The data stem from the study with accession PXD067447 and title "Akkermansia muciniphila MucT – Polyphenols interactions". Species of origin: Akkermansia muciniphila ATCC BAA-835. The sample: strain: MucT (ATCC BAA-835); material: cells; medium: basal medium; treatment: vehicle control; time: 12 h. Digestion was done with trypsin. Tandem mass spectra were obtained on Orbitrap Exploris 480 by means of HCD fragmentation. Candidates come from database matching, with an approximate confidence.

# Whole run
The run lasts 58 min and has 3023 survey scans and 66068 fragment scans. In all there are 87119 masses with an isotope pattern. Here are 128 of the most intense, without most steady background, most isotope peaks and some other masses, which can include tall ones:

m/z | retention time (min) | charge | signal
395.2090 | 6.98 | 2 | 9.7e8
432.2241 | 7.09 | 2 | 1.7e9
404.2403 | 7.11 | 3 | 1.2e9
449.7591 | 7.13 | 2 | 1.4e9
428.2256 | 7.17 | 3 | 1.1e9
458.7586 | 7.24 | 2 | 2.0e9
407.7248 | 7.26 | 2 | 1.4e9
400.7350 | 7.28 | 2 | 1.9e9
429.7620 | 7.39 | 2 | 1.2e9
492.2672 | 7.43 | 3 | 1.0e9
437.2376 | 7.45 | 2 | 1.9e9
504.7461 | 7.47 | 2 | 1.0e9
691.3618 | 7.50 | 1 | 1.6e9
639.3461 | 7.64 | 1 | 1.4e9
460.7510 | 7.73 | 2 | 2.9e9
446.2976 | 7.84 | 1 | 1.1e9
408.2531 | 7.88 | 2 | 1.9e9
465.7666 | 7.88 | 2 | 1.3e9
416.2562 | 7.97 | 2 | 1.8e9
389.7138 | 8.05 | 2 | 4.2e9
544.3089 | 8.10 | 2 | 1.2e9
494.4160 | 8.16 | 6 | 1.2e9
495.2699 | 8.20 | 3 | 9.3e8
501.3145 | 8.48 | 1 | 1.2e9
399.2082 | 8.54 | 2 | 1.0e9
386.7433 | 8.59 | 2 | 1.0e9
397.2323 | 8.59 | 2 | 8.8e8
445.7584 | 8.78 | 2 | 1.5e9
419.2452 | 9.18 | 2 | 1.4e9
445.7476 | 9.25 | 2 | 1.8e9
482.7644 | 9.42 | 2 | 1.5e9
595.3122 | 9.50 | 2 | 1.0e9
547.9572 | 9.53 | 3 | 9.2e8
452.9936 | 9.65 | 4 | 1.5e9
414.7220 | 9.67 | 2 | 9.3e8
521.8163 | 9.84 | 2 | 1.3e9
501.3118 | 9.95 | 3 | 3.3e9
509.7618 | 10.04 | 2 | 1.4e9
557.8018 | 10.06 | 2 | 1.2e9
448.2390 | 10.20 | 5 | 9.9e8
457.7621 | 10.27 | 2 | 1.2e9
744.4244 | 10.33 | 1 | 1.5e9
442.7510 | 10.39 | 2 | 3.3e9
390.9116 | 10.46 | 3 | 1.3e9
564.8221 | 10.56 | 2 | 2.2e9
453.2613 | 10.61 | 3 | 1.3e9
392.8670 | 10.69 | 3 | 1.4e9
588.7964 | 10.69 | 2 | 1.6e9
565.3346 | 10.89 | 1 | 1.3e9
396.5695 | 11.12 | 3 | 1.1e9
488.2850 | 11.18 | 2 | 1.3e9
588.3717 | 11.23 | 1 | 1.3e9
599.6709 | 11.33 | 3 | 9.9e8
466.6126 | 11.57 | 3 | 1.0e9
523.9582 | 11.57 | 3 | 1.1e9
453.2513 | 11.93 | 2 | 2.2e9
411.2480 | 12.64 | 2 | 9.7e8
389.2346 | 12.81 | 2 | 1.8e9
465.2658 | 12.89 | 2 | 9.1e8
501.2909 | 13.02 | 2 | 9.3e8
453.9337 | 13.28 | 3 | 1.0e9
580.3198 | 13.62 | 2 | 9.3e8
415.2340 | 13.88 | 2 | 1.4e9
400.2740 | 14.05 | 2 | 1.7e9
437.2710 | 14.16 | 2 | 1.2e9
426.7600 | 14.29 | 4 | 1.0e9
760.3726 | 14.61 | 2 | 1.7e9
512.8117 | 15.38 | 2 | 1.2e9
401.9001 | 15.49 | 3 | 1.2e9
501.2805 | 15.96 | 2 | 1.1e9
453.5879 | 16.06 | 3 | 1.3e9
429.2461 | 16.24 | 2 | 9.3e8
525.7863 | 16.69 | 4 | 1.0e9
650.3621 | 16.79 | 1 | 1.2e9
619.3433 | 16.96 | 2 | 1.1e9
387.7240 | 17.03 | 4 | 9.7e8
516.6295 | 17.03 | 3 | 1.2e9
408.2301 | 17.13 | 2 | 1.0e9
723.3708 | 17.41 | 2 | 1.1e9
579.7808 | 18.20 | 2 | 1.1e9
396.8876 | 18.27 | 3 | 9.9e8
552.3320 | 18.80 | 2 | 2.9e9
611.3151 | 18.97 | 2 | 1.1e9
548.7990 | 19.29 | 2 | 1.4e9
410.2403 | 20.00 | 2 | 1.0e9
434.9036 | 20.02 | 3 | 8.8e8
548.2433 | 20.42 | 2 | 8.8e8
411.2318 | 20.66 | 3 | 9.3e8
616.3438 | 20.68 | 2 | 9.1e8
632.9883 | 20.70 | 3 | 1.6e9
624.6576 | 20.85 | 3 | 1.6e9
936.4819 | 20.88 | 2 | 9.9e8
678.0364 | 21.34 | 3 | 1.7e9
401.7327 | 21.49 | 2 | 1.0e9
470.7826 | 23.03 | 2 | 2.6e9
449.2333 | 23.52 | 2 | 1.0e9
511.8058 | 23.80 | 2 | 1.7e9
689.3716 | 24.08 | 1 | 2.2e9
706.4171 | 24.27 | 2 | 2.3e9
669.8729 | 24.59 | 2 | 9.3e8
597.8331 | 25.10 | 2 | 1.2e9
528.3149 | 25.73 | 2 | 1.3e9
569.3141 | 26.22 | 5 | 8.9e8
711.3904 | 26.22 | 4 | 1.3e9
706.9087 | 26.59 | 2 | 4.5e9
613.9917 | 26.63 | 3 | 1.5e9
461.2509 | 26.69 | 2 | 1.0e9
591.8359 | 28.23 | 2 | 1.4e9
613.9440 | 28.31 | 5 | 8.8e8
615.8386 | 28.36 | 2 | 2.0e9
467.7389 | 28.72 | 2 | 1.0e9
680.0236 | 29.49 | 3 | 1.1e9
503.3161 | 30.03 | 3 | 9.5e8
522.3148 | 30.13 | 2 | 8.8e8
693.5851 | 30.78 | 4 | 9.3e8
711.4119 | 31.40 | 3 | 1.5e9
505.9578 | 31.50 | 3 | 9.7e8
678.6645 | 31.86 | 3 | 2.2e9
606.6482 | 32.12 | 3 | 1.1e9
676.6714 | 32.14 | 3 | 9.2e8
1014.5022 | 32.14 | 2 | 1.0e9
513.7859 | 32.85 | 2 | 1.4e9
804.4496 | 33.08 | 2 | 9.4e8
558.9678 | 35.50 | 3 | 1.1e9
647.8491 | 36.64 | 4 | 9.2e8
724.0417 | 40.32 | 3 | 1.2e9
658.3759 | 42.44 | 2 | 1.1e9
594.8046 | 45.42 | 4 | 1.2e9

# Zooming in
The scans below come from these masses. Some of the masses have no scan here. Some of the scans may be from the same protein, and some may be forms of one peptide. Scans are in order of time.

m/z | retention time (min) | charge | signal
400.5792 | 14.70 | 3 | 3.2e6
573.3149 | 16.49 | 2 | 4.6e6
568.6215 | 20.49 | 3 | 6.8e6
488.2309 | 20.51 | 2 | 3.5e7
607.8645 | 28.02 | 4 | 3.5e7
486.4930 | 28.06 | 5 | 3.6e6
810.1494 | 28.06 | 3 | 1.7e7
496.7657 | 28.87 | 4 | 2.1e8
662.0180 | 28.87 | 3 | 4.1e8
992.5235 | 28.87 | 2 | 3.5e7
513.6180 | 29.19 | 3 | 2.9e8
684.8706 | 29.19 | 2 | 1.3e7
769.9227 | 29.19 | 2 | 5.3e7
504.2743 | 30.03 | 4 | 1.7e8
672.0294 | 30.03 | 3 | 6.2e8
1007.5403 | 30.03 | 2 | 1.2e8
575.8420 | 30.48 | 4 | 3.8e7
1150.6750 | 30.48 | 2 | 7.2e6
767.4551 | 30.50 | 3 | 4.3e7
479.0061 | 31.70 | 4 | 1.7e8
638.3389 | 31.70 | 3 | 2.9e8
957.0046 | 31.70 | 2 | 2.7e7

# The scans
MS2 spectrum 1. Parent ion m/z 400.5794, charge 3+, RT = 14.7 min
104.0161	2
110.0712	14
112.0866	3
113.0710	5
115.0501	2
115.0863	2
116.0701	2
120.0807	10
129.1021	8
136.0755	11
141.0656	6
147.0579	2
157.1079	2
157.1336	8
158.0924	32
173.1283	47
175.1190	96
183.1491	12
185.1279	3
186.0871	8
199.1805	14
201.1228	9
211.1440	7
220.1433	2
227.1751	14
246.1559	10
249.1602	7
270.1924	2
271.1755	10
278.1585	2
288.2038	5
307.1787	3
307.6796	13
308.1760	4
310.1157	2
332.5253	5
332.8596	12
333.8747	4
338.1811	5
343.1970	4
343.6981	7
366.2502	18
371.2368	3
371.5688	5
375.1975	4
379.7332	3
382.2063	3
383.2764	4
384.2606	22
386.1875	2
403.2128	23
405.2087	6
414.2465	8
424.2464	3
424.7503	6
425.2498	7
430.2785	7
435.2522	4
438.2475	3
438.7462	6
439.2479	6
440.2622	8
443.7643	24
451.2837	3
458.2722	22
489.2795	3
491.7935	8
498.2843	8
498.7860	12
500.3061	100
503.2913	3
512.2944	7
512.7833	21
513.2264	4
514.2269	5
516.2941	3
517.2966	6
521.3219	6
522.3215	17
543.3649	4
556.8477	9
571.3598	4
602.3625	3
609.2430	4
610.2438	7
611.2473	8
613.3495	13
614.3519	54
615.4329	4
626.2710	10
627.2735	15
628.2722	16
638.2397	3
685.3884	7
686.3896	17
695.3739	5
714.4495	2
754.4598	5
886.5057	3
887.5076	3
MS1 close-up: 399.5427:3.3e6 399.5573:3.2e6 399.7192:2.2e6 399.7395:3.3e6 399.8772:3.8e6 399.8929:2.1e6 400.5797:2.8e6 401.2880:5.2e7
Putative peptide: SLLQRVKEAR, 99%
From: Transcriptional regulator, MarR family with acetyltransferase activity (Amuc_0834, B2UQD2)
Explained peaks:
y8++	500.31
y1	175.12
a2	173.13
y1-NH3	158.09
y7++	443.76
y2	246.16
y9++	556.85
b2	201.12
y8-NH3++	491.79
y9+++	371.57
y7-NH3++	435.25
y8+++	333.87
y3	375.20
Imm-R-NH3	112.09
y4	503.29
y6++	379.73
y5	602.36
y1-H2O	157.11

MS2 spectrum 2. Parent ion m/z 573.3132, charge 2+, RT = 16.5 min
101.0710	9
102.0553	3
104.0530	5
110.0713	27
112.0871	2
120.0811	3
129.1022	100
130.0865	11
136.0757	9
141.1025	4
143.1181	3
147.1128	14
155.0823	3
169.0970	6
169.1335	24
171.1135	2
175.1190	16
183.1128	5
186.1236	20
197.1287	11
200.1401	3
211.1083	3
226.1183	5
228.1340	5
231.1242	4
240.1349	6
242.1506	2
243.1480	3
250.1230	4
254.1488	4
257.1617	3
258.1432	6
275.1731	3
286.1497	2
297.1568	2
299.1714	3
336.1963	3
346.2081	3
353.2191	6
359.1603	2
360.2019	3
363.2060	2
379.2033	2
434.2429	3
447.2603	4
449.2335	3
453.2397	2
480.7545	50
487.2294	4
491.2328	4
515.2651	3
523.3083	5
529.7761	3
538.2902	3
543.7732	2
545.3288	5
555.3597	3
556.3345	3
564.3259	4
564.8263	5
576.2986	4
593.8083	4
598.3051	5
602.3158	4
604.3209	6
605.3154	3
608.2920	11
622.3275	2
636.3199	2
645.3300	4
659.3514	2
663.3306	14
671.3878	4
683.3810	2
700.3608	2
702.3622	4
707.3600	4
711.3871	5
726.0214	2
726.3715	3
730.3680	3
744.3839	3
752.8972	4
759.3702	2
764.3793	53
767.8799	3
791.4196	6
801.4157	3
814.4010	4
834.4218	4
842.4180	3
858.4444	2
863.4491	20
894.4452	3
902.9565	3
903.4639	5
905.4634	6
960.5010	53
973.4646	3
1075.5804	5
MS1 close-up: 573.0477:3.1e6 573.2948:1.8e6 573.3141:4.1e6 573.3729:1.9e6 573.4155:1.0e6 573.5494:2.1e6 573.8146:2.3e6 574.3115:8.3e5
Putative peptide: GKPVGVC[Propionamide]ALCK, 90%
From: Transcriptional regulator, MarR family with acetyltransferase activity (Amuc_0834, B2UQD2)
Explained peaks:
y1-H2O	129.10
y9	960.50
y7	764.38
y9++	480.75
b2	186.12
y8	863.45
y1	147.11
y5	608.29
y1-NH3	130.09
int. PVGV	353.22
b2-NH3	169.10
int. PVGVC[Propionamide]A	598.31
y2	250.12
int. PVG	254.15
y6	707.36
y4	434.24
y3	363.21

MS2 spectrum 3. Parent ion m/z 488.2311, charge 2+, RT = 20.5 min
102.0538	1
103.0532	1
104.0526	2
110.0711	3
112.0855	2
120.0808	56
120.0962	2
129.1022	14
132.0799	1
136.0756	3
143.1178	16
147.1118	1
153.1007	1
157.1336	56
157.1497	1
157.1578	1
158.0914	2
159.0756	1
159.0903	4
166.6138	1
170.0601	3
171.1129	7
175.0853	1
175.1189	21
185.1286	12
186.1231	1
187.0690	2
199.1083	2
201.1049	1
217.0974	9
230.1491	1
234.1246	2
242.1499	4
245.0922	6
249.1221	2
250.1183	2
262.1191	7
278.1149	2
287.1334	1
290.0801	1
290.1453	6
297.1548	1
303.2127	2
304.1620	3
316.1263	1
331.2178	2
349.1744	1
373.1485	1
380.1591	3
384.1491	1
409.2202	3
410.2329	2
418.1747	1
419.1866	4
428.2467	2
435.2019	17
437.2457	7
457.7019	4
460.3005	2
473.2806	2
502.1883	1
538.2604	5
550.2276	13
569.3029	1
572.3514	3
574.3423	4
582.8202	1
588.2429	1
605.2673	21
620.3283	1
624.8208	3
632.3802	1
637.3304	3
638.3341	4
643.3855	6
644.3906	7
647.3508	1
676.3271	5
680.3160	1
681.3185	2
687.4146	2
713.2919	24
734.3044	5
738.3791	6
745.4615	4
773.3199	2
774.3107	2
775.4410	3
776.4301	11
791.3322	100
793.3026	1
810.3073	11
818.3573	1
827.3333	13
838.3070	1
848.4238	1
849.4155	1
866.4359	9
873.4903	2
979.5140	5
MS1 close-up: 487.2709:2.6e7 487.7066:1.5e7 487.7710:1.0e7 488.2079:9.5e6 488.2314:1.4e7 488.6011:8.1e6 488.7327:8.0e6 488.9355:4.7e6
Putative peptide: AIGEWEDR, 99%
From: Transcriptional regulator, MarR family with acetyltransferase activity (Amuc_0834, B2UQD2)
Explained peaks:
y6	791.33
a2	157.13
y4	605.27
y1	175.12
b2	185.13
y2	290.15
y5	734.30
y3	419.19
b3	242.15
Imm-W	159.09
y1-NH3	158.09
y6-NH3	774.31
Imm-R-NH3	112.09
y6-H2O	773.32
y4-NH3	588.24
Imm-E	102.05
int. GEW	373.15
Probable second peptide in the scan: GIEGKIQTVEYAR (3+, m/z 488.60): b2 171.11, y3 409.22, y4 538.26, y5 637.33, y6 738.38, y7 866.44, y8 979.51

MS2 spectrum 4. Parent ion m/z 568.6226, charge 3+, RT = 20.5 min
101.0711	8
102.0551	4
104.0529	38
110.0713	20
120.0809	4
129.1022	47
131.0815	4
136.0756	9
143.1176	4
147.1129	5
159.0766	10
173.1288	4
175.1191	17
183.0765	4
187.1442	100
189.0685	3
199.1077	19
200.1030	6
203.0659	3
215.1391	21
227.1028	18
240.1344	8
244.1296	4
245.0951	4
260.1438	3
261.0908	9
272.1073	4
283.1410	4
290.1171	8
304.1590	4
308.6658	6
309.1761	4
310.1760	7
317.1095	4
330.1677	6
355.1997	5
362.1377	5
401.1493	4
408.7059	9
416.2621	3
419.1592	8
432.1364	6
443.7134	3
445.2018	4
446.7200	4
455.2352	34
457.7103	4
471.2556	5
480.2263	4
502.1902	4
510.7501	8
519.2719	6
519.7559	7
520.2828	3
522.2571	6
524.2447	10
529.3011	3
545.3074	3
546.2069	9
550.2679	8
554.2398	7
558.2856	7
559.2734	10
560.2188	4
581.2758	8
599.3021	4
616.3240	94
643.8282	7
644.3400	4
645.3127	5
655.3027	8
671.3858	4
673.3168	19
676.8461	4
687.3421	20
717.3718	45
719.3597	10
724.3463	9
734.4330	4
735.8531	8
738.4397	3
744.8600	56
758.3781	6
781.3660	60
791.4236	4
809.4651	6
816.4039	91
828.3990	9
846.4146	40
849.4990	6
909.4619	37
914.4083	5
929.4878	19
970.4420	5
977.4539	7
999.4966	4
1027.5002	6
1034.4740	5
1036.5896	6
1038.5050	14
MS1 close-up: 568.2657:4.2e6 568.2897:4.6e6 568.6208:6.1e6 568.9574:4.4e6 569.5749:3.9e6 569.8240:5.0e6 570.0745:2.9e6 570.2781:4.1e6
Putative peptide: unassigned

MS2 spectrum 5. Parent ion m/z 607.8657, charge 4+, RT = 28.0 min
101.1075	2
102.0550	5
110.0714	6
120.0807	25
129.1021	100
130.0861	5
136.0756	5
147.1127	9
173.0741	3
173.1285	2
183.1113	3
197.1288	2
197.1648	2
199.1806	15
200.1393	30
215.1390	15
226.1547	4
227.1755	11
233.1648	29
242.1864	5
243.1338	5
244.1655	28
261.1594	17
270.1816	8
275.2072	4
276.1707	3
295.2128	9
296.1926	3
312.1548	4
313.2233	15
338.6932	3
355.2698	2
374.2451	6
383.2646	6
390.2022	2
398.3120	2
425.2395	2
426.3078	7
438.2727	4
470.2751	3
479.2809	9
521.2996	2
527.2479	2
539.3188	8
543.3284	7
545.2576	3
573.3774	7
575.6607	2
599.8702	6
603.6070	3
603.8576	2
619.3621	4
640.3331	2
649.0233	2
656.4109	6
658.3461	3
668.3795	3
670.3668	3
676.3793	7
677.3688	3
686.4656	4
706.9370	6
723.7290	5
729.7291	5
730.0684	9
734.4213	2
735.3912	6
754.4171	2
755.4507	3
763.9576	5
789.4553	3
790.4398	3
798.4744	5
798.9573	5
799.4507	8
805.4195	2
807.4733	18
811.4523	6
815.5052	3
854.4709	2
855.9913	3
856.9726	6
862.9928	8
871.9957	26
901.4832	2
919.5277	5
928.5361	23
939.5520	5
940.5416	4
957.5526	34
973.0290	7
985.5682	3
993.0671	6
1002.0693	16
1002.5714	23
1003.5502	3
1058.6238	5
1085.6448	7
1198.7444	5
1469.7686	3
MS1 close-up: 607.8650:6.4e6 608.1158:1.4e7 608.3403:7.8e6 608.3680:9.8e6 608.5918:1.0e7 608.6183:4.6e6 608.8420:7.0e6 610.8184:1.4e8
Putative peptide: AKILFLESNTLLKPAIHTYKK, 99%
From: Transcriptional regulator, MarR family with acetyltransferase activity (Amuc_0834, B2UQD2)
Explained peaks:
y1-H2O	129.10
y8	957.55
b2	200.14
y15++	872.00
Imm-F	120.08
y16++	928.54
y17++ isotope	1002.57
y14++	807.47
y4-H2O++	261.16
y17++	1002.07
int. IL-CO	199.18
b3	313.22
int. TL	215.14
int. IL	227.18
y8++	479.28
b3-H2O	295.21
y1	147.11
y15-H2O++	862.99
y4	539.32
b4	426.31
b5	573.38
y9	1085.64
y5	676.38
y9++	543.33
Imm-H	110.07
y10++	599.87
int. ILF	374.25
y12++	706.94
y11++	656.41
y17-H2O++	993.07
Imm-Y	136.08
y13++	763.96
int. LE	243.13
y8-H2O	939.55
int. KI	242.19
y10	1198.74
Imm-E	102.06
y14-NH3++	798.96
b7-NH3	798.47
y16-H2O++	919.53
y1-NH3	130.09
y18++	1058.62
b6	686.47
int. KP	226.15
y3	438.27
y16+++	619.36
y2	275.21
y6	789.46
y13-NH3++	755.45
b2-NH3	183.11
y17+++	668.38
parent-NH3++++	603.61
b7	815.51
y5++	338.69
y8-H2O++	470.28
int. KIL	355.27
parent-NH3++++ isotope	603.86
a4	398.31
int. FLE	390.20
Imm-K	101.11
int. TL-H2O	197.13

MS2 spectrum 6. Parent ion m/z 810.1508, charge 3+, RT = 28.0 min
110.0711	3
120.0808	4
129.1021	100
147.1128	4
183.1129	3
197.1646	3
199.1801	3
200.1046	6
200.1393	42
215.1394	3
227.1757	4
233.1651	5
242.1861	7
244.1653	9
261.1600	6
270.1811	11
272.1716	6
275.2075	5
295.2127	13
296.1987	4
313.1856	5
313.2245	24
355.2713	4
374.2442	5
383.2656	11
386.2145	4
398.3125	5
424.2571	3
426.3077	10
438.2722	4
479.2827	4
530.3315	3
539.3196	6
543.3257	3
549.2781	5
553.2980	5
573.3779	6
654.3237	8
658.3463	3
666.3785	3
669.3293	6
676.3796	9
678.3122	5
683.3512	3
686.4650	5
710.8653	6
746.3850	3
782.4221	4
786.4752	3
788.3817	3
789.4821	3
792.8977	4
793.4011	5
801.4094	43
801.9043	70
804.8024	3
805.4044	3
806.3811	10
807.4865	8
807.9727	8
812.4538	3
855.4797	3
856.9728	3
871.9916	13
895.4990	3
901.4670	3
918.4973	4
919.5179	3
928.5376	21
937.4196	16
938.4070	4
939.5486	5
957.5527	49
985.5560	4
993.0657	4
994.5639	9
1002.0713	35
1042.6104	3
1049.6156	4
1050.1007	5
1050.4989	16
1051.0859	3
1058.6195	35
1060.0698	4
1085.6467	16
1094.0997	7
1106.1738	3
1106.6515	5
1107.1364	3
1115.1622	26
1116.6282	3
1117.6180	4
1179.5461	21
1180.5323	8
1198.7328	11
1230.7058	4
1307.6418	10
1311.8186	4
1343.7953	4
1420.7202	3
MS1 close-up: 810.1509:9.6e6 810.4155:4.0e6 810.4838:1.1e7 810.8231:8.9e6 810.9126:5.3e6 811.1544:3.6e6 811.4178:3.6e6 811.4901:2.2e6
The same neutral mass as scan 5, in a different charge state and at about the same time. Recurring here: scan 5's y8++, y9, y9++, y10, y15++, y16++, y17++ and y18++.
Putative peptide: AKILFLESNTLLKPAIHTYKK, 99%
From: Transcriptional regulator, MarR family with acetyltransferase activity (Amuc_0834, B2UQD2)
Explained peaks:
y1-H2O	129.10
y8	957.55
b2	200.14
y17++	1002.07
y18++	1058.62
y19++	1115.16
b3	313.22
y16++	928.54
y9	1085.65
y15++	871.99
b3-H2O	295.21
y10	1198.73
b4	426.31
y5	676.38
int. KI	242.19
y4	539.32
b5	573.38
y4-H2O++	261.16
y2	275.21
int. ILF	374.24
y18-NH3++	1050.10
y8-H2O	939.55
a4	398.31
b6	686.47
y19-NH3++	1106.65
y3	438.27
y18-H2O++	1049.62
y11	1311.82
y8++	479.28
int. IL	227.18
Imm-F	120.08
b10	1117.62
y17-H2O++	993.07
int. KIL	355.27
b12	1343.80
b3-NH3	296.20
b11	1230.71
y1	147.11
int. IL-CO	199.18
b2-NH3	183.11
int. PAIHTY	683.35
y9++	543.33
y20+++	786.48
Imm-H	110.07
int. TL	215.14
Probable second peptide in the scan: QALKELMQEYNPR (2+, m/z 810.41): b2 200.10, y2 272.17, b3 313.19, y3 386.21, y4 549.28, y6 806.38, y7 937.42, y8 1050.50, y9 1179.55, y10 1307.64, y11 1420.72

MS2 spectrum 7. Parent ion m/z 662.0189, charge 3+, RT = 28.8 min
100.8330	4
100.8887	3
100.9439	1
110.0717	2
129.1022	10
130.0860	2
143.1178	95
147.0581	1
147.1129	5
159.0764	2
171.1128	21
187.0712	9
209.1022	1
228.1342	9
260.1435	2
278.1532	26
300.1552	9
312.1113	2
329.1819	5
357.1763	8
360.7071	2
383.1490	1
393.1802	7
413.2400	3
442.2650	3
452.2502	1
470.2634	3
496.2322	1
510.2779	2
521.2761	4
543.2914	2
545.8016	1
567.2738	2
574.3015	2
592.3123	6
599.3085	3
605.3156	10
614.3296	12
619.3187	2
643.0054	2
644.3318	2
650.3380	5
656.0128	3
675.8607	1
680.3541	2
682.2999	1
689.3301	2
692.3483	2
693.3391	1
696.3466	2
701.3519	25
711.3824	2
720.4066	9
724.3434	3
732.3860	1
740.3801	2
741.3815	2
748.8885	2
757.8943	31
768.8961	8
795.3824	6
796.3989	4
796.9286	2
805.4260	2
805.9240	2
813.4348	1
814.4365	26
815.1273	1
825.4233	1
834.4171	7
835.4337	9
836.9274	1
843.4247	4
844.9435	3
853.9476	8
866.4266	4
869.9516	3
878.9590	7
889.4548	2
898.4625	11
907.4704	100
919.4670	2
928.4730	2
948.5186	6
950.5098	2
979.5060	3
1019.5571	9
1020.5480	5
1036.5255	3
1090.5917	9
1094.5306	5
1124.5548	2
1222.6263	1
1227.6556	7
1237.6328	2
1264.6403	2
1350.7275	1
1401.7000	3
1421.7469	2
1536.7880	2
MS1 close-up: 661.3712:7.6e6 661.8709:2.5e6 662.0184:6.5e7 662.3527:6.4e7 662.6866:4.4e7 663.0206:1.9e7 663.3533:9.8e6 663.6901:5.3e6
Putative peptide: GIGEILC[Propionamide]HAAIDKAKDMK, 90%
From: Transcriptional regulator, MarR family with acetyltransferase activity (Amuc_0834, B2UQD2)
Explained peaks:
y16++	907.47
a2	143.12
y13++	757.89
y2	278.15
y14++	814.44
y12++	701.35
b2	171.11
y11++	614.33
y16-H2O++	898.46
y1-H2O	129.10
y16+++	605.32
y10	1090.59
int. IGE	300.16
y9	1019.56
y6	720.41
int. GE	187.07
b3	228.13
y7	835.43
b4	357.18
b16++	853.95
y15++	878.96
y3	393.18
y11	1227.66
y5	592.31
y8	948.52
a4	329.18
y1	147.11
y4	521.28
b10	1036.53
b16-H2O++	844.94
a5	442.27
b5	470.26
y12	1401.70
int. IGEI	413.24
y15-H2O++	869.95
parent-H2O+++	656.01
y13-H2O++	748.89
int. GE-CO	159.08
int. C[Propionamide]H	312.11
y14-NH3++	805.92
y17+++	643.01
y6++	360.71
y2-H2O	260.14
y12-H2O++	692.35
y5-H2O	574.30
y14-H2O++	805.43
y9++	510.28
y1-NH3	130.09
b12	1264.64
b17++	919.47
Imm-H	110.07
int. C[Propionamide]HA	383.15
int. HA	209.10
int. LC[Propionamide]HA	496.23
b14++	732.39
b5-H2O	452.25
y10++	545.80

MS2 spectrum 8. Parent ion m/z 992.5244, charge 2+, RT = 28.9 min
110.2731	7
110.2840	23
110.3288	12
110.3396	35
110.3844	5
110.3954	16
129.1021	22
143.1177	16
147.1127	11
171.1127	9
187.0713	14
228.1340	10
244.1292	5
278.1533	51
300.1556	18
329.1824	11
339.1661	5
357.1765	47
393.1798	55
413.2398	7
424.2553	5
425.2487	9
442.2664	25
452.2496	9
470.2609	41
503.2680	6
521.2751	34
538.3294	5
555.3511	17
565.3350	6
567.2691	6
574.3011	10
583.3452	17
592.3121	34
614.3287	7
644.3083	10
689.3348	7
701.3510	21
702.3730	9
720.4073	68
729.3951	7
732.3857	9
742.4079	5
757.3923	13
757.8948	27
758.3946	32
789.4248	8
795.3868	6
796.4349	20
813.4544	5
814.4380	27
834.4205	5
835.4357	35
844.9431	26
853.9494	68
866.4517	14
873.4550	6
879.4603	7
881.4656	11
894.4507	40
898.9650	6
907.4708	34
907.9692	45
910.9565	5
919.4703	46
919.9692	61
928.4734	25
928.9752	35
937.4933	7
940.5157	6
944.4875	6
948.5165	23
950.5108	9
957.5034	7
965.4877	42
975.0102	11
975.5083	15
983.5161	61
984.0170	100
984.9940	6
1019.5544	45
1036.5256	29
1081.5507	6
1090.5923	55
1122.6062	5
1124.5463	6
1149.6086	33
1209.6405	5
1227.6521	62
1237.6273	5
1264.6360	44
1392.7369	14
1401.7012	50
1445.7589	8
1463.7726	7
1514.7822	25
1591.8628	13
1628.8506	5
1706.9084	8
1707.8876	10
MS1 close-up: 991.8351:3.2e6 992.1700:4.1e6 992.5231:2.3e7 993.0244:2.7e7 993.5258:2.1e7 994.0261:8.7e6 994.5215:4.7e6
The same neutral mass as scan 7, in a different charge state and at about the same time. The peaks in common include scan 7's y10, y11, y11++, y12, y12++, y13++, y14++ and y16++.
Putative peptide: GIGEILC[Propionamide]HAAIDKAKDMK, 90%
From: Transcriptional regulator, MarR family with acetyltransferase activity (Amuc_0834, B2UQD2)
Explained peaks:
parent-NH3++	984.02
y6	720.41
b16++	853.95
y11	1227.65
parent-H2O++	983.52
b17++ isotope	919.97
y10	1090.59
y3	393.18
y2	278.15
y12	1401.70
b4	357.18
b17++	919.47
y16++ isotope	907.97
y9	1019.55
b12	1264.64
b9	965.49
b5	470.26
b8	894.45
y7	835.44
y4	521.28
y16++	907.47
y5	592.31
b11	1149.61
y13++ isotope	758.39
b10	1036.53
y13++	757.89
y14++	814.44
b16-H2O++	844.94
y13	1514.78
a5	442.27
y8	948.52
y1-H2O	129.10
y12++	701.35
b15++	796.43
int. IGE	300.16
a6	555.35
b6	583.35
a2	143.12
int. GE	187.07
a8	866.45
b13	1392.74
b15	1591.86
b7	757.39
a4	329.18
y1	147.11
b3	228.13
y5-H2O	574.30
b2	171.11
b14++	732.39
b5-H2O	452.25
b14-H2O	1445.76
a9	937.49
b14	1463.77
int. IGEI	413.24
y11++	614.33
a7	729.40
b6-H2O	565.34
y4-H2O	503.27
y11-H2O	1209.64
b17-NH3++	910.96
int. DK	244.13
b4-H2O	339.17

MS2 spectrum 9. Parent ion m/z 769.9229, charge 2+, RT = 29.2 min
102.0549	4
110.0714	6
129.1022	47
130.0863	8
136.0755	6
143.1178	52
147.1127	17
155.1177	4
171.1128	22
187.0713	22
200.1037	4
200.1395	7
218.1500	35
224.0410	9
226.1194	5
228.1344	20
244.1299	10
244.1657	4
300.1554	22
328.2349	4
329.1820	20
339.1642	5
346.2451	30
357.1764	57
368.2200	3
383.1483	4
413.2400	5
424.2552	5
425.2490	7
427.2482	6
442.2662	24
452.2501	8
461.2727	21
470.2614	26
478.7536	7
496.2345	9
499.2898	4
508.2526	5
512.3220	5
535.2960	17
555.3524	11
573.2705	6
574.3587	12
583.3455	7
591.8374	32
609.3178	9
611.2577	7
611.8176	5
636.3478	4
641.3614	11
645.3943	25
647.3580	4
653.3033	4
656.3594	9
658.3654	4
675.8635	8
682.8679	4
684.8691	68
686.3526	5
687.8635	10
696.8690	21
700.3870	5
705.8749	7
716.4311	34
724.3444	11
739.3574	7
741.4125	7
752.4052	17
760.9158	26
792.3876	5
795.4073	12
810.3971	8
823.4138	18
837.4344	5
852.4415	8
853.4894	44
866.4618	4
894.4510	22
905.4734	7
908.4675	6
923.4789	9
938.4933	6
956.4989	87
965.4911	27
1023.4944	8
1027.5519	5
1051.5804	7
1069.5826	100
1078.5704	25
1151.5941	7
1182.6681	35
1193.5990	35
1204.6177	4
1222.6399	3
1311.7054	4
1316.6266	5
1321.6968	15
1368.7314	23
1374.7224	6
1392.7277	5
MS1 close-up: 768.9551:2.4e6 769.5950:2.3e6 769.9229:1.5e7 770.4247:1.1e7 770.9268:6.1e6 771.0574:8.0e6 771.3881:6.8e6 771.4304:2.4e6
Relative to scan 8, this peptide measures about 445.20 Da lighter. Recurring here: scan 8's b2, b3, b4, b5, b6 and y1. Shifted by that mass, divided by the ion's charge: scan 8's b17++ to 696.87 (b14++ here), y9 to 574.36 (y5 here), y10 to 645.39 (y6 here), y12 to 956.50 (y9 here), y12++ to 478.75 (y9++ here).
Putative peptide: GIGEILCHAAIDKAK, 99%
From: Transcriptional regulator, MarR family with acetyltransferase activity (Amuc_0834, B2UQD2)
Explained peaks:
y10	1069.58
y9	956.50
y13++	684.87
b4	357.18
a2	143.12
y1-H2O	129.10
y8	853.49
b12	1193.60
y11	1182.67
y2	218.15
y7	716.43
y11++	591.84
y3	346.25
b10	965.49
parent-H2O++	760.92
b5	470.26
b11	1078.57
y6	645.39
a5	442.27
y13	1368.73
int. GE	187.07
b2	171.11
int. IGE	300.16
b9	894.45
y4	461.27
b14++	696.87
b3	228.13
a4	329.18
b8	823.41
y1	147.11
y10++	535.30
b13	1321.70
y5	574.36
a6	555.35
b14-H2O++	687.86
int. DK	244.13
y12++	656.36
y1-NH3	130.09
b5-H2O	452.25
y13-H2O++	675.86
b6	583.35
y14++	741.41
y10-H2O	1051.58
y9++	478.75
a3	200.14
Imm-H	110.07
y9-H2O	938.49
y8++	427.25
b14-H2O	1374.72
b4-H2O	339.16
b7	686.35
int. IGEI	413.24
b14	1392.73
y12	1311.71
y3-H2O	328.23
a9	866.46
y12-H2O++	647.36
int. CHAA	383.15
Imm-E	102.05

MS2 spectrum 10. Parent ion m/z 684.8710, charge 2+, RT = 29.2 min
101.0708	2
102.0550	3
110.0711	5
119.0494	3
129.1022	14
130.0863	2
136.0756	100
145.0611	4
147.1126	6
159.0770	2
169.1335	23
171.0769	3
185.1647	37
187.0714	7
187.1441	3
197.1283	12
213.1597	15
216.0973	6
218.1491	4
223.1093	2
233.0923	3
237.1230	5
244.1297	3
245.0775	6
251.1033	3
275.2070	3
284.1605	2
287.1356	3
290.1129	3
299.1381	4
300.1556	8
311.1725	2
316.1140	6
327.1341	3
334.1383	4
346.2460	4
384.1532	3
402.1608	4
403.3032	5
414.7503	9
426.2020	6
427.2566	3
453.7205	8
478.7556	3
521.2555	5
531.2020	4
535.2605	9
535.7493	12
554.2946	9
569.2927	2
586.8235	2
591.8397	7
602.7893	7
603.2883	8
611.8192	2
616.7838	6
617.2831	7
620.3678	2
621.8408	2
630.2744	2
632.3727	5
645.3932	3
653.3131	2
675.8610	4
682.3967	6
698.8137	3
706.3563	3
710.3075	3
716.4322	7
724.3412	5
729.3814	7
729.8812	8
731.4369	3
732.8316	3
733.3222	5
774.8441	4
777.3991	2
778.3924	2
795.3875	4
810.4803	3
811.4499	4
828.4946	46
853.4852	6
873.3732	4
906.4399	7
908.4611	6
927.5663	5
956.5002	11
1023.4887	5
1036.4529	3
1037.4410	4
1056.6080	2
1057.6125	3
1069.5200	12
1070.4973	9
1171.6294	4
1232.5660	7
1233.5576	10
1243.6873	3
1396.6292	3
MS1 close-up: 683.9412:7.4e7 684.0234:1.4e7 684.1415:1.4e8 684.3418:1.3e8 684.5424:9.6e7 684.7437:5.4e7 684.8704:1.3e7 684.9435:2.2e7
Relative to scan 9, the neutral mass is about 170.10 Da lighter. The two peak together, so the shorter may have broken off the longer in the ion source. The peaks in common include scan 9's y3, y6, y7, y8, y8++, y9, y9++ and y11++. Shifted by that mass: that scan's b4 to 187.07 (b2 here), b5 to 300.16 (b3 here), b8 to 653.31 (b6 here), b9 to 724.34 (b7 here), b10 to 795.39 (b8 here).
Putative peptide: GEILCHAAIDKAK, 99%
From: Transcriptional regulator, MarR family with acetyltransferase activity (Amuc_0834, B2UQD2)
Explained peaks:
y1-H2O	129.10
y9	956.50
b3	300.16
b2	187.07
y11++	591.84
y7	716.43
y1	147.11
y8	853.49
b9	908.46
Imm-H	110.07
b7	724.34
b10	1023.49
y2	218.15
y3	346.25
b8	795.39
parent-H2O++	675.86
y8++	427.26
y6	645.39
Imm-E	102.06
y9++	478.76
a2	159.08
b12++	611.82
y1-NH3	130.09
b6	653.31

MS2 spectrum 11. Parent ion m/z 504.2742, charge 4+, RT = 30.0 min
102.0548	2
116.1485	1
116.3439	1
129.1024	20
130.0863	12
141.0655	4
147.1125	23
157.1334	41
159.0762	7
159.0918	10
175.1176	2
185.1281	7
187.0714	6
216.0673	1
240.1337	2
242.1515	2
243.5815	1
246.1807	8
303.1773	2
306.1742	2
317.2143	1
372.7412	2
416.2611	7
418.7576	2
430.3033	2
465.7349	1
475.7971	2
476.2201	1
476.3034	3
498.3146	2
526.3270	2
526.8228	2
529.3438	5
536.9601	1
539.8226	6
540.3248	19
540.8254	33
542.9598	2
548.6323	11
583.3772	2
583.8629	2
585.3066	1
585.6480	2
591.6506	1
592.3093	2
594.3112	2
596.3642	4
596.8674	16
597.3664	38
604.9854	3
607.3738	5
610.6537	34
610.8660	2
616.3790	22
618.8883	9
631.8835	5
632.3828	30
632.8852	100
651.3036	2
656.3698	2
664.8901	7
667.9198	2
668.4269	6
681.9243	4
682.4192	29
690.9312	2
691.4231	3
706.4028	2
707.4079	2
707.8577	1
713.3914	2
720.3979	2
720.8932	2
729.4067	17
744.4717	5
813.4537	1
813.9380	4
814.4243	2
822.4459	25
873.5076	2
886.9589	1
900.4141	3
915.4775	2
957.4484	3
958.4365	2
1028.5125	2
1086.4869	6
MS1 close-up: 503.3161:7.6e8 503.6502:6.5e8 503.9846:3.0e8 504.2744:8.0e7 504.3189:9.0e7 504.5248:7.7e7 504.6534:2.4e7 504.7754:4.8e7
Compared with scan 3, the neutral mass is about 1038.62 Da heavier. The peaks in common include scan 3's b2, b3 and y1.
Putative peptide: AIGEWEDRLAEKSLLQR, 99%
From: Transcriptional regulator, MarR family with acetyltransferase activity (Amuc_0834, B2UQD2)
Explained peaks:
a2	157.13
y15+++	610.65
y13++	822.45
y5	616.38
y12++	729.41
y13+++	548.63
Imm-W	159.09
y11++	664.89
y3	416.26
b2	185.13
y4	529.34
y6	744.47
y10++	607.37
y13-NH3++	813.94
b8	957.45
y12-NH3++	720.89
Imm-E	102.05
y1	175.12
y15++	915.48
y6++	372.74
y11-NH3++	656.37
y7	873.51
y2	303.18
b3	242.15
y12-H2O++	720.40
y13-H2O++	813.45
y14++	886.96
y14+++	591.65

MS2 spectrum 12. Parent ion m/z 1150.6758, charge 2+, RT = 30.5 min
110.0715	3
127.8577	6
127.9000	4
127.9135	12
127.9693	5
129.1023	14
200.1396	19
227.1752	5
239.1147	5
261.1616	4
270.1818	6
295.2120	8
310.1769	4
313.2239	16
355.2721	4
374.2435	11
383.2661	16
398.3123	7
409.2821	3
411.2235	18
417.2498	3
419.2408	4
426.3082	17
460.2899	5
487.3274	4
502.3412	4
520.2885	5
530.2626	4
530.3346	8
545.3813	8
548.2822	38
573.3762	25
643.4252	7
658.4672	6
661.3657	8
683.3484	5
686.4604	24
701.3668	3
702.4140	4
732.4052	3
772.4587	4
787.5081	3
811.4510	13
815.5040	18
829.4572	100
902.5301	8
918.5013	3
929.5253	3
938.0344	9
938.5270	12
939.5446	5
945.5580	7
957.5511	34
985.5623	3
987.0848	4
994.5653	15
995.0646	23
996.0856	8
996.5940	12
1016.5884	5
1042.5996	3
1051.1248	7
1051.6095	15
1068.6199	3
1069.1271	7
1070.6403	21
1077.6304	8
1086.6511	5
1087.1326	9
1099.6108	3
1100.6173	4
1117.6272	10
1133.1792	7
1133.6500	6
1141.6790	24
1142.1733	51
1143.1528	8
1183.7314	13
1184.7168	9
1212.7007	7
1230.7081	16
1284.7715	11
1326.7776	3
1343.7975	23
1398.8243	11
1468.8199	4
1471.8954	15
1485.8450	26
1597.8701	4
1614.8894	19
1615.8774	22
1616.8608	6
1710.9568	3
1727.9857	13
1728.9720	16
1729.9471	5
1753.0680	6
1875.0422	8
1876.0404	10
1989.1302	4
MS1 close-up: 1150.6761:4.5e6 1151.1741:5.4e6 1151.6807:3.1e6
Compared with scan 6, the neutral mass is about 128.09 Da lighter. Shared peaks include scan 6's b2, b3, b4, b5, b6, b10, b11 and b12. Moved by the same mass: scan 6's y3 to 310.18 (y2 here), y4 to 411.22 (y3 here), y5 to 548.28 (y4 here), y8 to 829.46 (y7 here), y9 to 957.55 (y8 here).
Putative peptide: AKILFLESNTLLKPAIHTYK, 99%
From: Transcriptional regulator, MarR family with acetyltransferase activity (Amuc_0834, B2UQD2)
Explained peaks:
y7	829.46
parent-NH3++	1142.17
y4	548.28
y8	957.55
y13	1485.85
b5	573.38
b6	686.46
parent-H2O++	1141.68
y17++ isotope	995.06
b12	1343.80
y9	1070.64
b2	200.14
y14	1614.89
b7	815.50
y3	411.22
b4	426.31
b11	1230.71
b3	313.22
y17++	994.57
b13	1471.90
y1-H2O	129.10
y10	1183.73
y15	1727.99
y7-H2O	811.45
b18++ isotope	996.59
int. ILF	374.24
y12	1398.82
y11	1284.77
b10	1117.63
y16 isotope	1876.04
y16++	938.03
y5	661.37
b3-H2O	295.21
b18++	996.09
b19++	1077.63
a5	545.38
b8	902.53
y16	1875.04
a4	398.31
b11-H2O	1212.70
b19-H2O++ isotope	1069.13
b17++	945.56
b16	1753.07
a6	658.47
int. IL	227.18
b9	1016.59
int. PAIHTY	683.35
int. HT	239.11
y8-H2O	939.54
int. PAIHT	520.29
int. KIL	355.27
y13-NH3	1468.82
b18-H2O++	987.08
int. KILF	502.34
int. LF	261.16
y14-NH3	1597.87
y2	310.18
int. ILFL	487.33
b10-H2O isotope	1100.62
int. PAIH	419.24
b19-H2O++	1068.62
b12-NH3	1326.78
y17-H2O++	985.56
y18-NH3++	1042.60
Imm-H	110.07
y6	732.41
b10-H2O	1099.61
b4-NH3	409.28
a7	787.51
y15-NH3	1710.96

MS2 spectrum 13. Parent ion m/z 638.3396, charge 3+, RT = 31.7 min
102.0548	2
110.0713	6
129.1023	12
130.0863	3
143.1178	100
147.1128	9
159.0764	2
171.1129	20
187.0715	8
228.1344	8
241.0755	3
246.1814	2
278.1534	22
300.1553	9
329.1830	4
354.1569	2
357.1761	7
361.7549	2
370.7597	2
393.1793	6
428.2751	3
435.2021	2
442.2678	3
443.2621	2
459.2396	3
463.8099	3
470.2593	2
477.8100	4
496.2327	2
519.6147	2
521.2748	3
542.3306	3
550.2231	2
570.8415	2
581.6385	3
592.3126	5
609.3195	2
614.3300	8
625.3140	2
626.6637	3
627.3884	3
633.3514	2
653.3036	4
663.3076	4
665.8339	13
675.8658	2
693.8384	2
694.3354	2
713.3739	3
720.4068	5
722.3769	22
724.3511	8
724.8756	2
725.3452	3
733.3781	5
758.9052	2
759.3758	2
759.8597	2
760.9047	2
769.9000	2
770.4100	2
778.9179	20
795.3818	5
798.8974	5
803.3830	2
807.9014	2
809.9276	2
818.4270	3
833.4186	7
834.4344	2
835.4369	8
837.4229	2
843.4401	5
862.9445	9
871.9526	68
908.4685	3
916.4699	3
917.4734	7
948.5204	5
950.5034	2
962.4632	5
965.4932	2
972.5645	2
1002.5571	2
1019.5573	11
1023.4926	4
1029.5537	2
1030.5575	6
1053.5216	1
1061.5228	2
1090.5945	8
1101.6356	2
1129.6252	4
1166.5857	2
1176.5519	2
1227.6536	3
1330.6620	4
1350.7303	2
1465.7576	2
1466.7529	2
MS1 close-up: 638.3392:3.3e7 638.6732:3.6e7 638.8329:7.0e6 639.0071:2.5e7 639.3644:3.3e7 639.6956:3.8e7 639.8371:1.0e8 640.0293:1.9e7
Against scan 8, the neutral mass is about 71.04 Da lighter. Shared peaks include scan 8's y5, y6, y7, y8, y9, y10, y11 and y11++. Moved by the same mass, divided by the ion's charge: scan 8's b10 to 965.49, b16++ to 818.43, y12 to 1330.66, y12++ to 665.83, y13++ to 722.38.
Putative peptide: GIGEILCHAAIDKAKDMK, 99%
From: Transcriptional regulator, MarR family with acetyltransferase activity (Amuc_0834, B2UQD2)
Explained peaks:
a2	143.12
y16++	871.95
y13++	722.38
y2	278.15
y14++	778.92
b2	171.11
y12++	665.83
y1-H2O	129.10
y9	1019.56
y1	147.11
int. IGE	300.16
y16-H2O++	862.94
y10	1090.59
int. GE	187.07
y11++	614.33
y7	835.44
b3	228.13
b4	357.18
y3	393.18
Imm-H	110.07
y6	720.41
y15++	843.44
y5	592.31
y8	948.52
a4	329.18
y12	1330.66
y1-NH3	130.09
y11	1227.65
b16++	818.43
y16+++	581.64
int. CH	241.08
y4	521.27
y13-H2O++	713.37
a5	442.27
Imm-E	102.05
y14-NH3++	770.41
b5	470.26
y15-H2O++	834.43
int. LCH	354.16
int. GE-CO	159.08
int. DKAK	443.26
b10	965.49

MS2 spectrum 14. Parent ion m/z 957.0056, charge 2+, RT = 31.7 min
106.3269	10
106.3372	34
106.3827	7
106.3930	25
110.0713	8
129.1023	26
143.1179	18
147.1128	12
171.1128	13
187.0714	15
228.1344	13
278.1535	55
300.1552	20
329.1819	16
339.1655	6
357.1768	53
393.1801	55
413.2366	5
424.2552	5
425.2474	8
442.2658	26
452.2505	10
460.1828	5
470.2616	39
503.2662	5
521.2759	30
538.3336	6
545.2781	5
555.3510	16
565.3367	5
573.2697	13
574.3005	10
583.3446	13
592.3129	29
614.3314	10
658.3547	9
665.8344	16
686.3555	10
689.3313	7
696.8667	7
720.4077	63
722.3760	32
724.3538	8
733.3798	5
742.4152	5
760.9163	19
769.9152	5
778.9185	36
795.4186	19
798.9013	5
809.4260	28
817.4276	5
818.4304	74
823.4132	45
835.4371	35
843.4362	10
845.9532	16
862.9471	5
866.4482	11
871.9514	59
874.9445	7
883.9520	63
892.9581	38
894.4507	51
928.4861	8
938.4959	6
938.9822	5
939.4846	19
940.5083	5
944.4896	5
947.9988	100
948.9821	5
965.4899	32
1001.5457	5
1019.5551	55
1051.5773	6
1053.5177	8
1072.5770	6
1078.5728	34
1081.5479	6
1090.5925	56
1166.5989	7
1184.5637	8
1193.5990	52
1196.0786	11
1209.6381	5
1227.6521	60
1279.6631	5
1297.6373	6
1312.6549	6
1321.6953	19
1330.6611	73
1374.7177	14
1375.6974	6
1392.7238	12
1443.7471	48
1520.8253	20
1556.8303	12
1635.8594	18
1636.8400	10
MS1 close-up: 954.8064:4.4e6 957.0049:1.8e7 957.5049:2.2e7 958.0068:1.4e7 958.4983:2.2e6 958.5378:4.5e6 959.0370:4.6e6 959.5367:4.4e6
Same neutral mass as scan 13, at another charge and at about the same time. The peaks in common include that scan's y11, y11++, y12, y12++, y13++, y14++, y15++ and y16++.
Putative peptide: GIGEILCHAAIDKAKDMK, 99%
From: Transcriptional regulator, MarR family with acetyltransferase activity (Amuc_0834, B2UQD2)
Explained peaks:
parent-H2O++	948.00
b16++	818.43
y12	1330.66
y6	720.41
b17++	883.95
y11	1227.65
y16++	871.95
y10	1090.59
y3	393.18
y9	1019.56
y2	278.15
b4	357.18
b12	1193.60
b9	894.45
y13	1443.75
b8	823.41
b5	470.26
y14++	778.92
y7	835.44
b11	1078.57
y13++	722.38
b10	965.49
y4	521.28
y5	592.31
b16-H2O++	809.43
y1-H2O	129.10
a5	442.27
int. IGE	300.16
b15	1520.83
a8	795.42
b13	1321.70
b15++	760.92
b16	1635.86
a2	143.12
a6	555.35
a4	329.18
y12++	665.83
int. GE	187.07
b14-H2O	1374.72
b6	583.34
b2	171.11
b3	228.13
b14	1392.72
y14	1556.83
y1	147.11
b7	686.36
y5-H2O	574.30
y11++	614.33
y15++	843.44
b5-H2O	452.25
Imm-H	110.07
y17++	928.49
b14++	696.87
b17-H2O++	874.94
y12-H2O	1312.65
b14-NH3	1375.70
b4-H2O	339.17
y10-H2O	1072.58
y14-H2O++	769.92
y16-H2O++	862.95
int. IGEI	413.24
b6-H2O	565.34
y4-H2O	503.27
y9-H2O	1001.55
y7-H2O	817.43
y11-H2O	1209.64

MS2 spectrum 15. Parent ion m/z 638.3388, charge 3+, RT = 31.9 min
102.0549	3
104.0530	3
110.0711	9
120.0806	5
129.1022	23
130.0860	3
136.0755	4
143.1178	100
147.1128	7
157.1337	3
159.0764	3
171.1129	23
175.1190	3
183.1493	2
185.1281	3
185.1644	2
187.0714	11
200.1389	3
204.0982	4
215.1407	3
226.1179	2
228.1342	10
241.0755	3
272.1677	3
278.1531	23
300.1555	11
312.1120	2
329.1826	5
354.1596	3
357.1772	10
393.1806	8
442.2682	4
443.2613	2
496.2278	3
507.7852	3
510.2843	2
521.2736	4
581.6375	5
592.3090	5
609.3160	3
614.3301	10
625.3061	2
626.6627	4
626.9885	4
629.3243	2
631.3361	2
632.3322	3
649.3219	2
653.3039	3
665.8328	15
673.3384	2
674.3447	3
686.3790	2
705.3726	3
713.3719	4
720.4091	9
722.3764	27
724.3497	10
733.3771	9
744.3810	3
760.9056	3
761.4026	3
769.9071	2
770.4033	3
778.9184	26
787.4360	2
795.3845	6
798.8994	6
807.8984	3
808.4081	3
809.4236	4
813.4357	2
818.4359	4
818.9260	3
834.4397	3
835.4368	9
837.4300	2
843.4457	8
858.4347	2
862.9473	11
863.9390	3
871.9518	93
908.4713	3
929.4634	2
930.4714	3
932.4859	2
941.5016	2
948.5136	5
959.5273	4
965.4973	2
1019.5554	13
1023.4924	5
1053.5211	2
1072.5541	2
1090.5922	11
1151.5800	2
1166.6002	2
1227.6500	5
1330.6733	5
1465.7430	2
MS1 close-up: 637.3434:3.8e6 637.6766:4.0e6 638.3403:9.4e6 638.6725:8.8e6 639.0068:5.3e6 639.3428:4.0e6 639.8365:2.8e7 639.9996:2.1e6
The same neutral mass as scan 14, in a different charge state and at about the same time. Shared peaks include that scan's y11, y11++, y12, y12++, y13++, y14++, y15++ and y16++.
Putative peptide: GIGEILCHAAIDKAKDMK, 99%
From: Transcriptional regulator, MarR family with acetyltransferase activity (Amuc_0834, B2UQD2)
Explained peaks:
a2	143.12
y16++	871.95
y13++	722.38
y14++	778.92
y1-H2O	129.10
b2	171.11
y2	278.15
y12++	665.83
y9	1019.56
y16-H2O++	862.95
int. IGE	300.16
int. GE	187.07
y10	1090.59
y11++	614.33
b4	357.18
b3	228.13
y7	835.44
Imm-H	110.07
y6	720.41
y3	393.18
y15++	843.45
y1	147.11
y12	1330.67
y8	948.51
y5	592.31
y11	1227.65
y16+++	581.64
a4	329.18
b16++	818.44
y4	521.27
y13-H2O++	713.37
b16-H2O++	809.42
Imm-E	102.05
y1-NH3	130.09
int. AI	185.13
int. AI-CO	157.13
Imm-M	104.05
parent-H2O+++	632.33
int. GE-CO	159.08
y15-H2O++	834.44
y14-NH3++	770.40
int. CH	241.08
int. LCH	354.16
a3	200.14
b10	965.50
y14-H2O++	769.91
y9++	510.28
int. DKAK	443.26
int. CHA	312.11

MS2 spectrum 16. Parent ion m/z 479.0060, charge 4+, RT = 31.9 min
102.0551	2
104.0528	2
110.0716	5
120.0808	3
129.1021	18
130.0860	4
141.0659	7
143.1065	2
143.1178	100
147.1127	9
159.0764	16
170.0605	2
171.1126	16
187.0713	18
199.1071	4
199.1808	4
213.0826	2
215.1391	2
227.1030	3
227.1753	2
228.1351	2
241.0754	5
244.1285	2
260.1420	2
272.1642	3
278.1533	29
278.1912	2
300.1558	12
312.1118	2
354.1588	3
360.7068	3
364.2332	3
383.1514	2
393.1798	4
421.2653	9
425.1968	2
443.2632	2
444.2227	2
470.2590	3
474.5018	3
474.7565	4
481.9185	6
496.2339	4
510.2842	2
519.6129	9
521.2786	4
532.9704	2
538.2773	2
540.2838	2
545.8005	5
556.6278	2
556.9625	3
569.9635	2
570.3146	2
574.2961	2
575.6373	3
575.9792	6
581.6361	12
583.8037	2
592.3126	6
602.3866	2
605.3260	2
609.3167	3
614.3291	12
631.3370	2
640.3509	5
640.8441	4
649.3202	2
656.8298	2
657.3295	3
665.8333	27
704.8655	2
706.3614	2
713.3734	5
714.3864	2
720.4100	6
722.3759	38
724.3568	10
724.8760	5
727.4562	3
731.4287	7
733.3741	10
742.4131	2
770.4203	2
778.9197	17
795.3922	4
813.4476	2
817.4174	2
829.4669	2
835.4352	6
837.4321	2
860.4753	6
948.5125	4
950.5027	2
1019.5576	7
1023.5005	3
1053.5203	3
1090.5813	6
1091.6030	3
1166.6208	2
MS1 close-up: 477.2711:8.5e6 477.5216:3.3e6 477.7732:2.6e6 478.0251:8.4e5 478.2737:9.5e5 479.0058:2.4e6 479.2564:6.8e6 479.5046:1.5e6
The same neutral mass as scan 15, in a different charge state and at about the same time. The peaks in common include that scan's y9, y9++, y10, y11++, y12++, y13++, y14++ and y16+++.
Putative peptide: GIGEILCHAAIDKAKDMK, 99%
From: Transcriptional regulator, MarR family with acetyltransferase activity (Amuc_0834, B2UQD2)
Explained peaks:
a2	143.12
y13++	722.38
y2	278.15
y12++	665.83
y1-H2O	129.10
int. GE	187.07
y14++	778.92
b2	171.11
int. GE-CO	159.08
y11++	614.33
y16+++	581.64
int. IGE	300.16
y1	147.11
y14+++	519.61
y9	1019.56
y5	592.31
y7	835.44
y10	1090.58
y6	720.41
y13+++	481.92
int. CH	241.08
Imm-H	110.07
y10++	545.80
y13-H2O++	713.37
y8	948.51
y8++	474.76
int. IL-CO	199.18
y3	393.18
y1-NH3	130.09
y4	521.28
y12-NH3++	657.33
int. LCH	354.16
b5	470.26
y6++	360.71
parent-H2O++++	474.50
y11-H2O++	605.33
int. LCHA	425.20
int. IL	227.18
y12-H2O++	656.83
Imm-E	102.06
y5-H2O	574.30
int. CHAA	383.15
y7-H2O	817.42
int. CHA	312.11
int. CH-CO	213.08
Imm-M	104.05
b3	228.14
y2-H2O	260.14
y12+++	444.22
int. DK	244.13
y9++	510.28
int. DKAK	443.26

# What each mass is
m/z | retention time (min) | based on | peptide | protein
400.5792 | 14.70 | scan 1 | SLLQRVKEAR | Transcriptional regulator, MarR family with acetyltransferase activity (B2UQD2)
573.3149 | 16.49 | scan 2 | GKPVGVC[Propionamide]ALCK | Transcriptional regulator, MarR family with acetyltransferase activity (B2UQD2)
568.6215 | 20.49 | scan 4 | unknown | -
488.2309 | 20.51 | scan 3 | AIGEWEDR | Transcriptional regulator, MarR family with acetyltransferase activity (B2UQD2)
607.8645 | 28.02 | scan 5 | AKILFLESNTLLKPAIHTYKK | Transcriptional regulator, MarR family with acetyltransferase activity (B2UQD2)
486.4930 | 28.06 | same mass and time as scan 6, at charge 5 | AKILFLESNTLLKPAIHTYKK | Transcriptional regulator, MarR family with acetyltransferase activity (B2UQD2)
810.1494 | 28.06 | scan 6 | AKILFLESNTLLKPAIHTYKK | Transcriptional regulator, MarR family with acetyltransferase activity (B2UQD2)
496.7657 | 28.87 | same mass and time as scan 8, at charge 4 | GIGEILC[Propionamide]HAAIDKAKDMK | Transcriptional regulator, MarR family with acetyltransferase activity (B2UQD2)
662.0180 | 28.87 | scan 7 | GIGEILC[Propionamide]HAAIDKAKDMK | Transcriptional regulator, MarR family with acetyltransferase activity (B2UQD2)
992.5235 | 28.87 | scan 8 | GIGEILC[Propionamide]HAAIDKAKDMK | Transcriptional regulator, MarR family with acetyltransferase activity (B2UQD2)
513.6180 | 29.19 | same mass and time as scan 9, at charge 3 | GIGEILCHAAIDKAK | Transcriptional regulator, MarR family with acetyltransferase activity (B2UQD2)
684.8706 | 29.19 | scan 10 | GEILCHAAIDKAK | Transcriptional regulator, MarR family with acetyltransferase activity (B2UQD2)
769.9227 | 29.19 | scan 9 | GIGEILCHAAIDKAK | Transcriptional regulator, MarR family with acetyltransferase activity (B2UQD2)
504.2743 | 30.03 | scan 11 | AIGEWEDRLAEKSLLQR | Transcriptional regulator, MarR family with acetyltransferase activity (B2UQD2)
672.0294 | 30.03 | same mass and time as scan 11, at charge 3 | AIGEWEDRLAEKSLLQR | Transcriptional regulator, MarR family with acetyltransferase activity (B2UQD2)
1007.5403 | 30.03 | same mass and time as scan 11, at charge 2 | AIGEWEDRLAEKSLLQR | Transcriptional regulator, MarR family with acetyltransferase activity (B2UQD2)
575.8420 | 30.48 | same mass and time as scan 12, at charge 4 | AKILFLESNTLLKPAIHTYK | Transcriptional regulator, MarR family with acetyltransferase activity (B2UQD2)
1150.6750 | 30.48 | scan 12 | AKILFLESNTLLKPAIHTYK | Transcriptional regulator, MarR family with acetyltransferase activity (B2UQD2)
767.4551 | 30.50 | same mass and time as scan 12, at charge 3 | AKILFLESNTLLKPAIHTYK | Transcriptional regulator, MarR family with acetyltransferase activity (B2UQD2)
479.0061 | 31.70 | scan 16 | GIGEILCHAAIDKAKDMK | Transcriptional regulator, MarR family with acetyltransferase activity (B2UQD2)
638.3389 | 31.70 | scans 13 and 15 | GIGEILCHAAIDKAKDMK | Transcriptional regulator, MarR family with acetyltransferase activity (B2UQD2)
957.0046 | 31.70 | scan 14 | GIGEILCHAAIDKAKDMK | Transcriptional regulator, MarR family with acetyltransferase activity (B2UQD2)

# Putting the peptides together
- Scans 1, 2, 3, 5, 6, 7, 8, 9, 10, 11, 12, 13, 14, 15 and 16: 9 peptides of Transcriptional regulator, MarR family with acetyltransferase activity (Amuc_0834, B2UQD2). These scans cover residues 136-157, 221-231 and 254-292 of its 318 residues.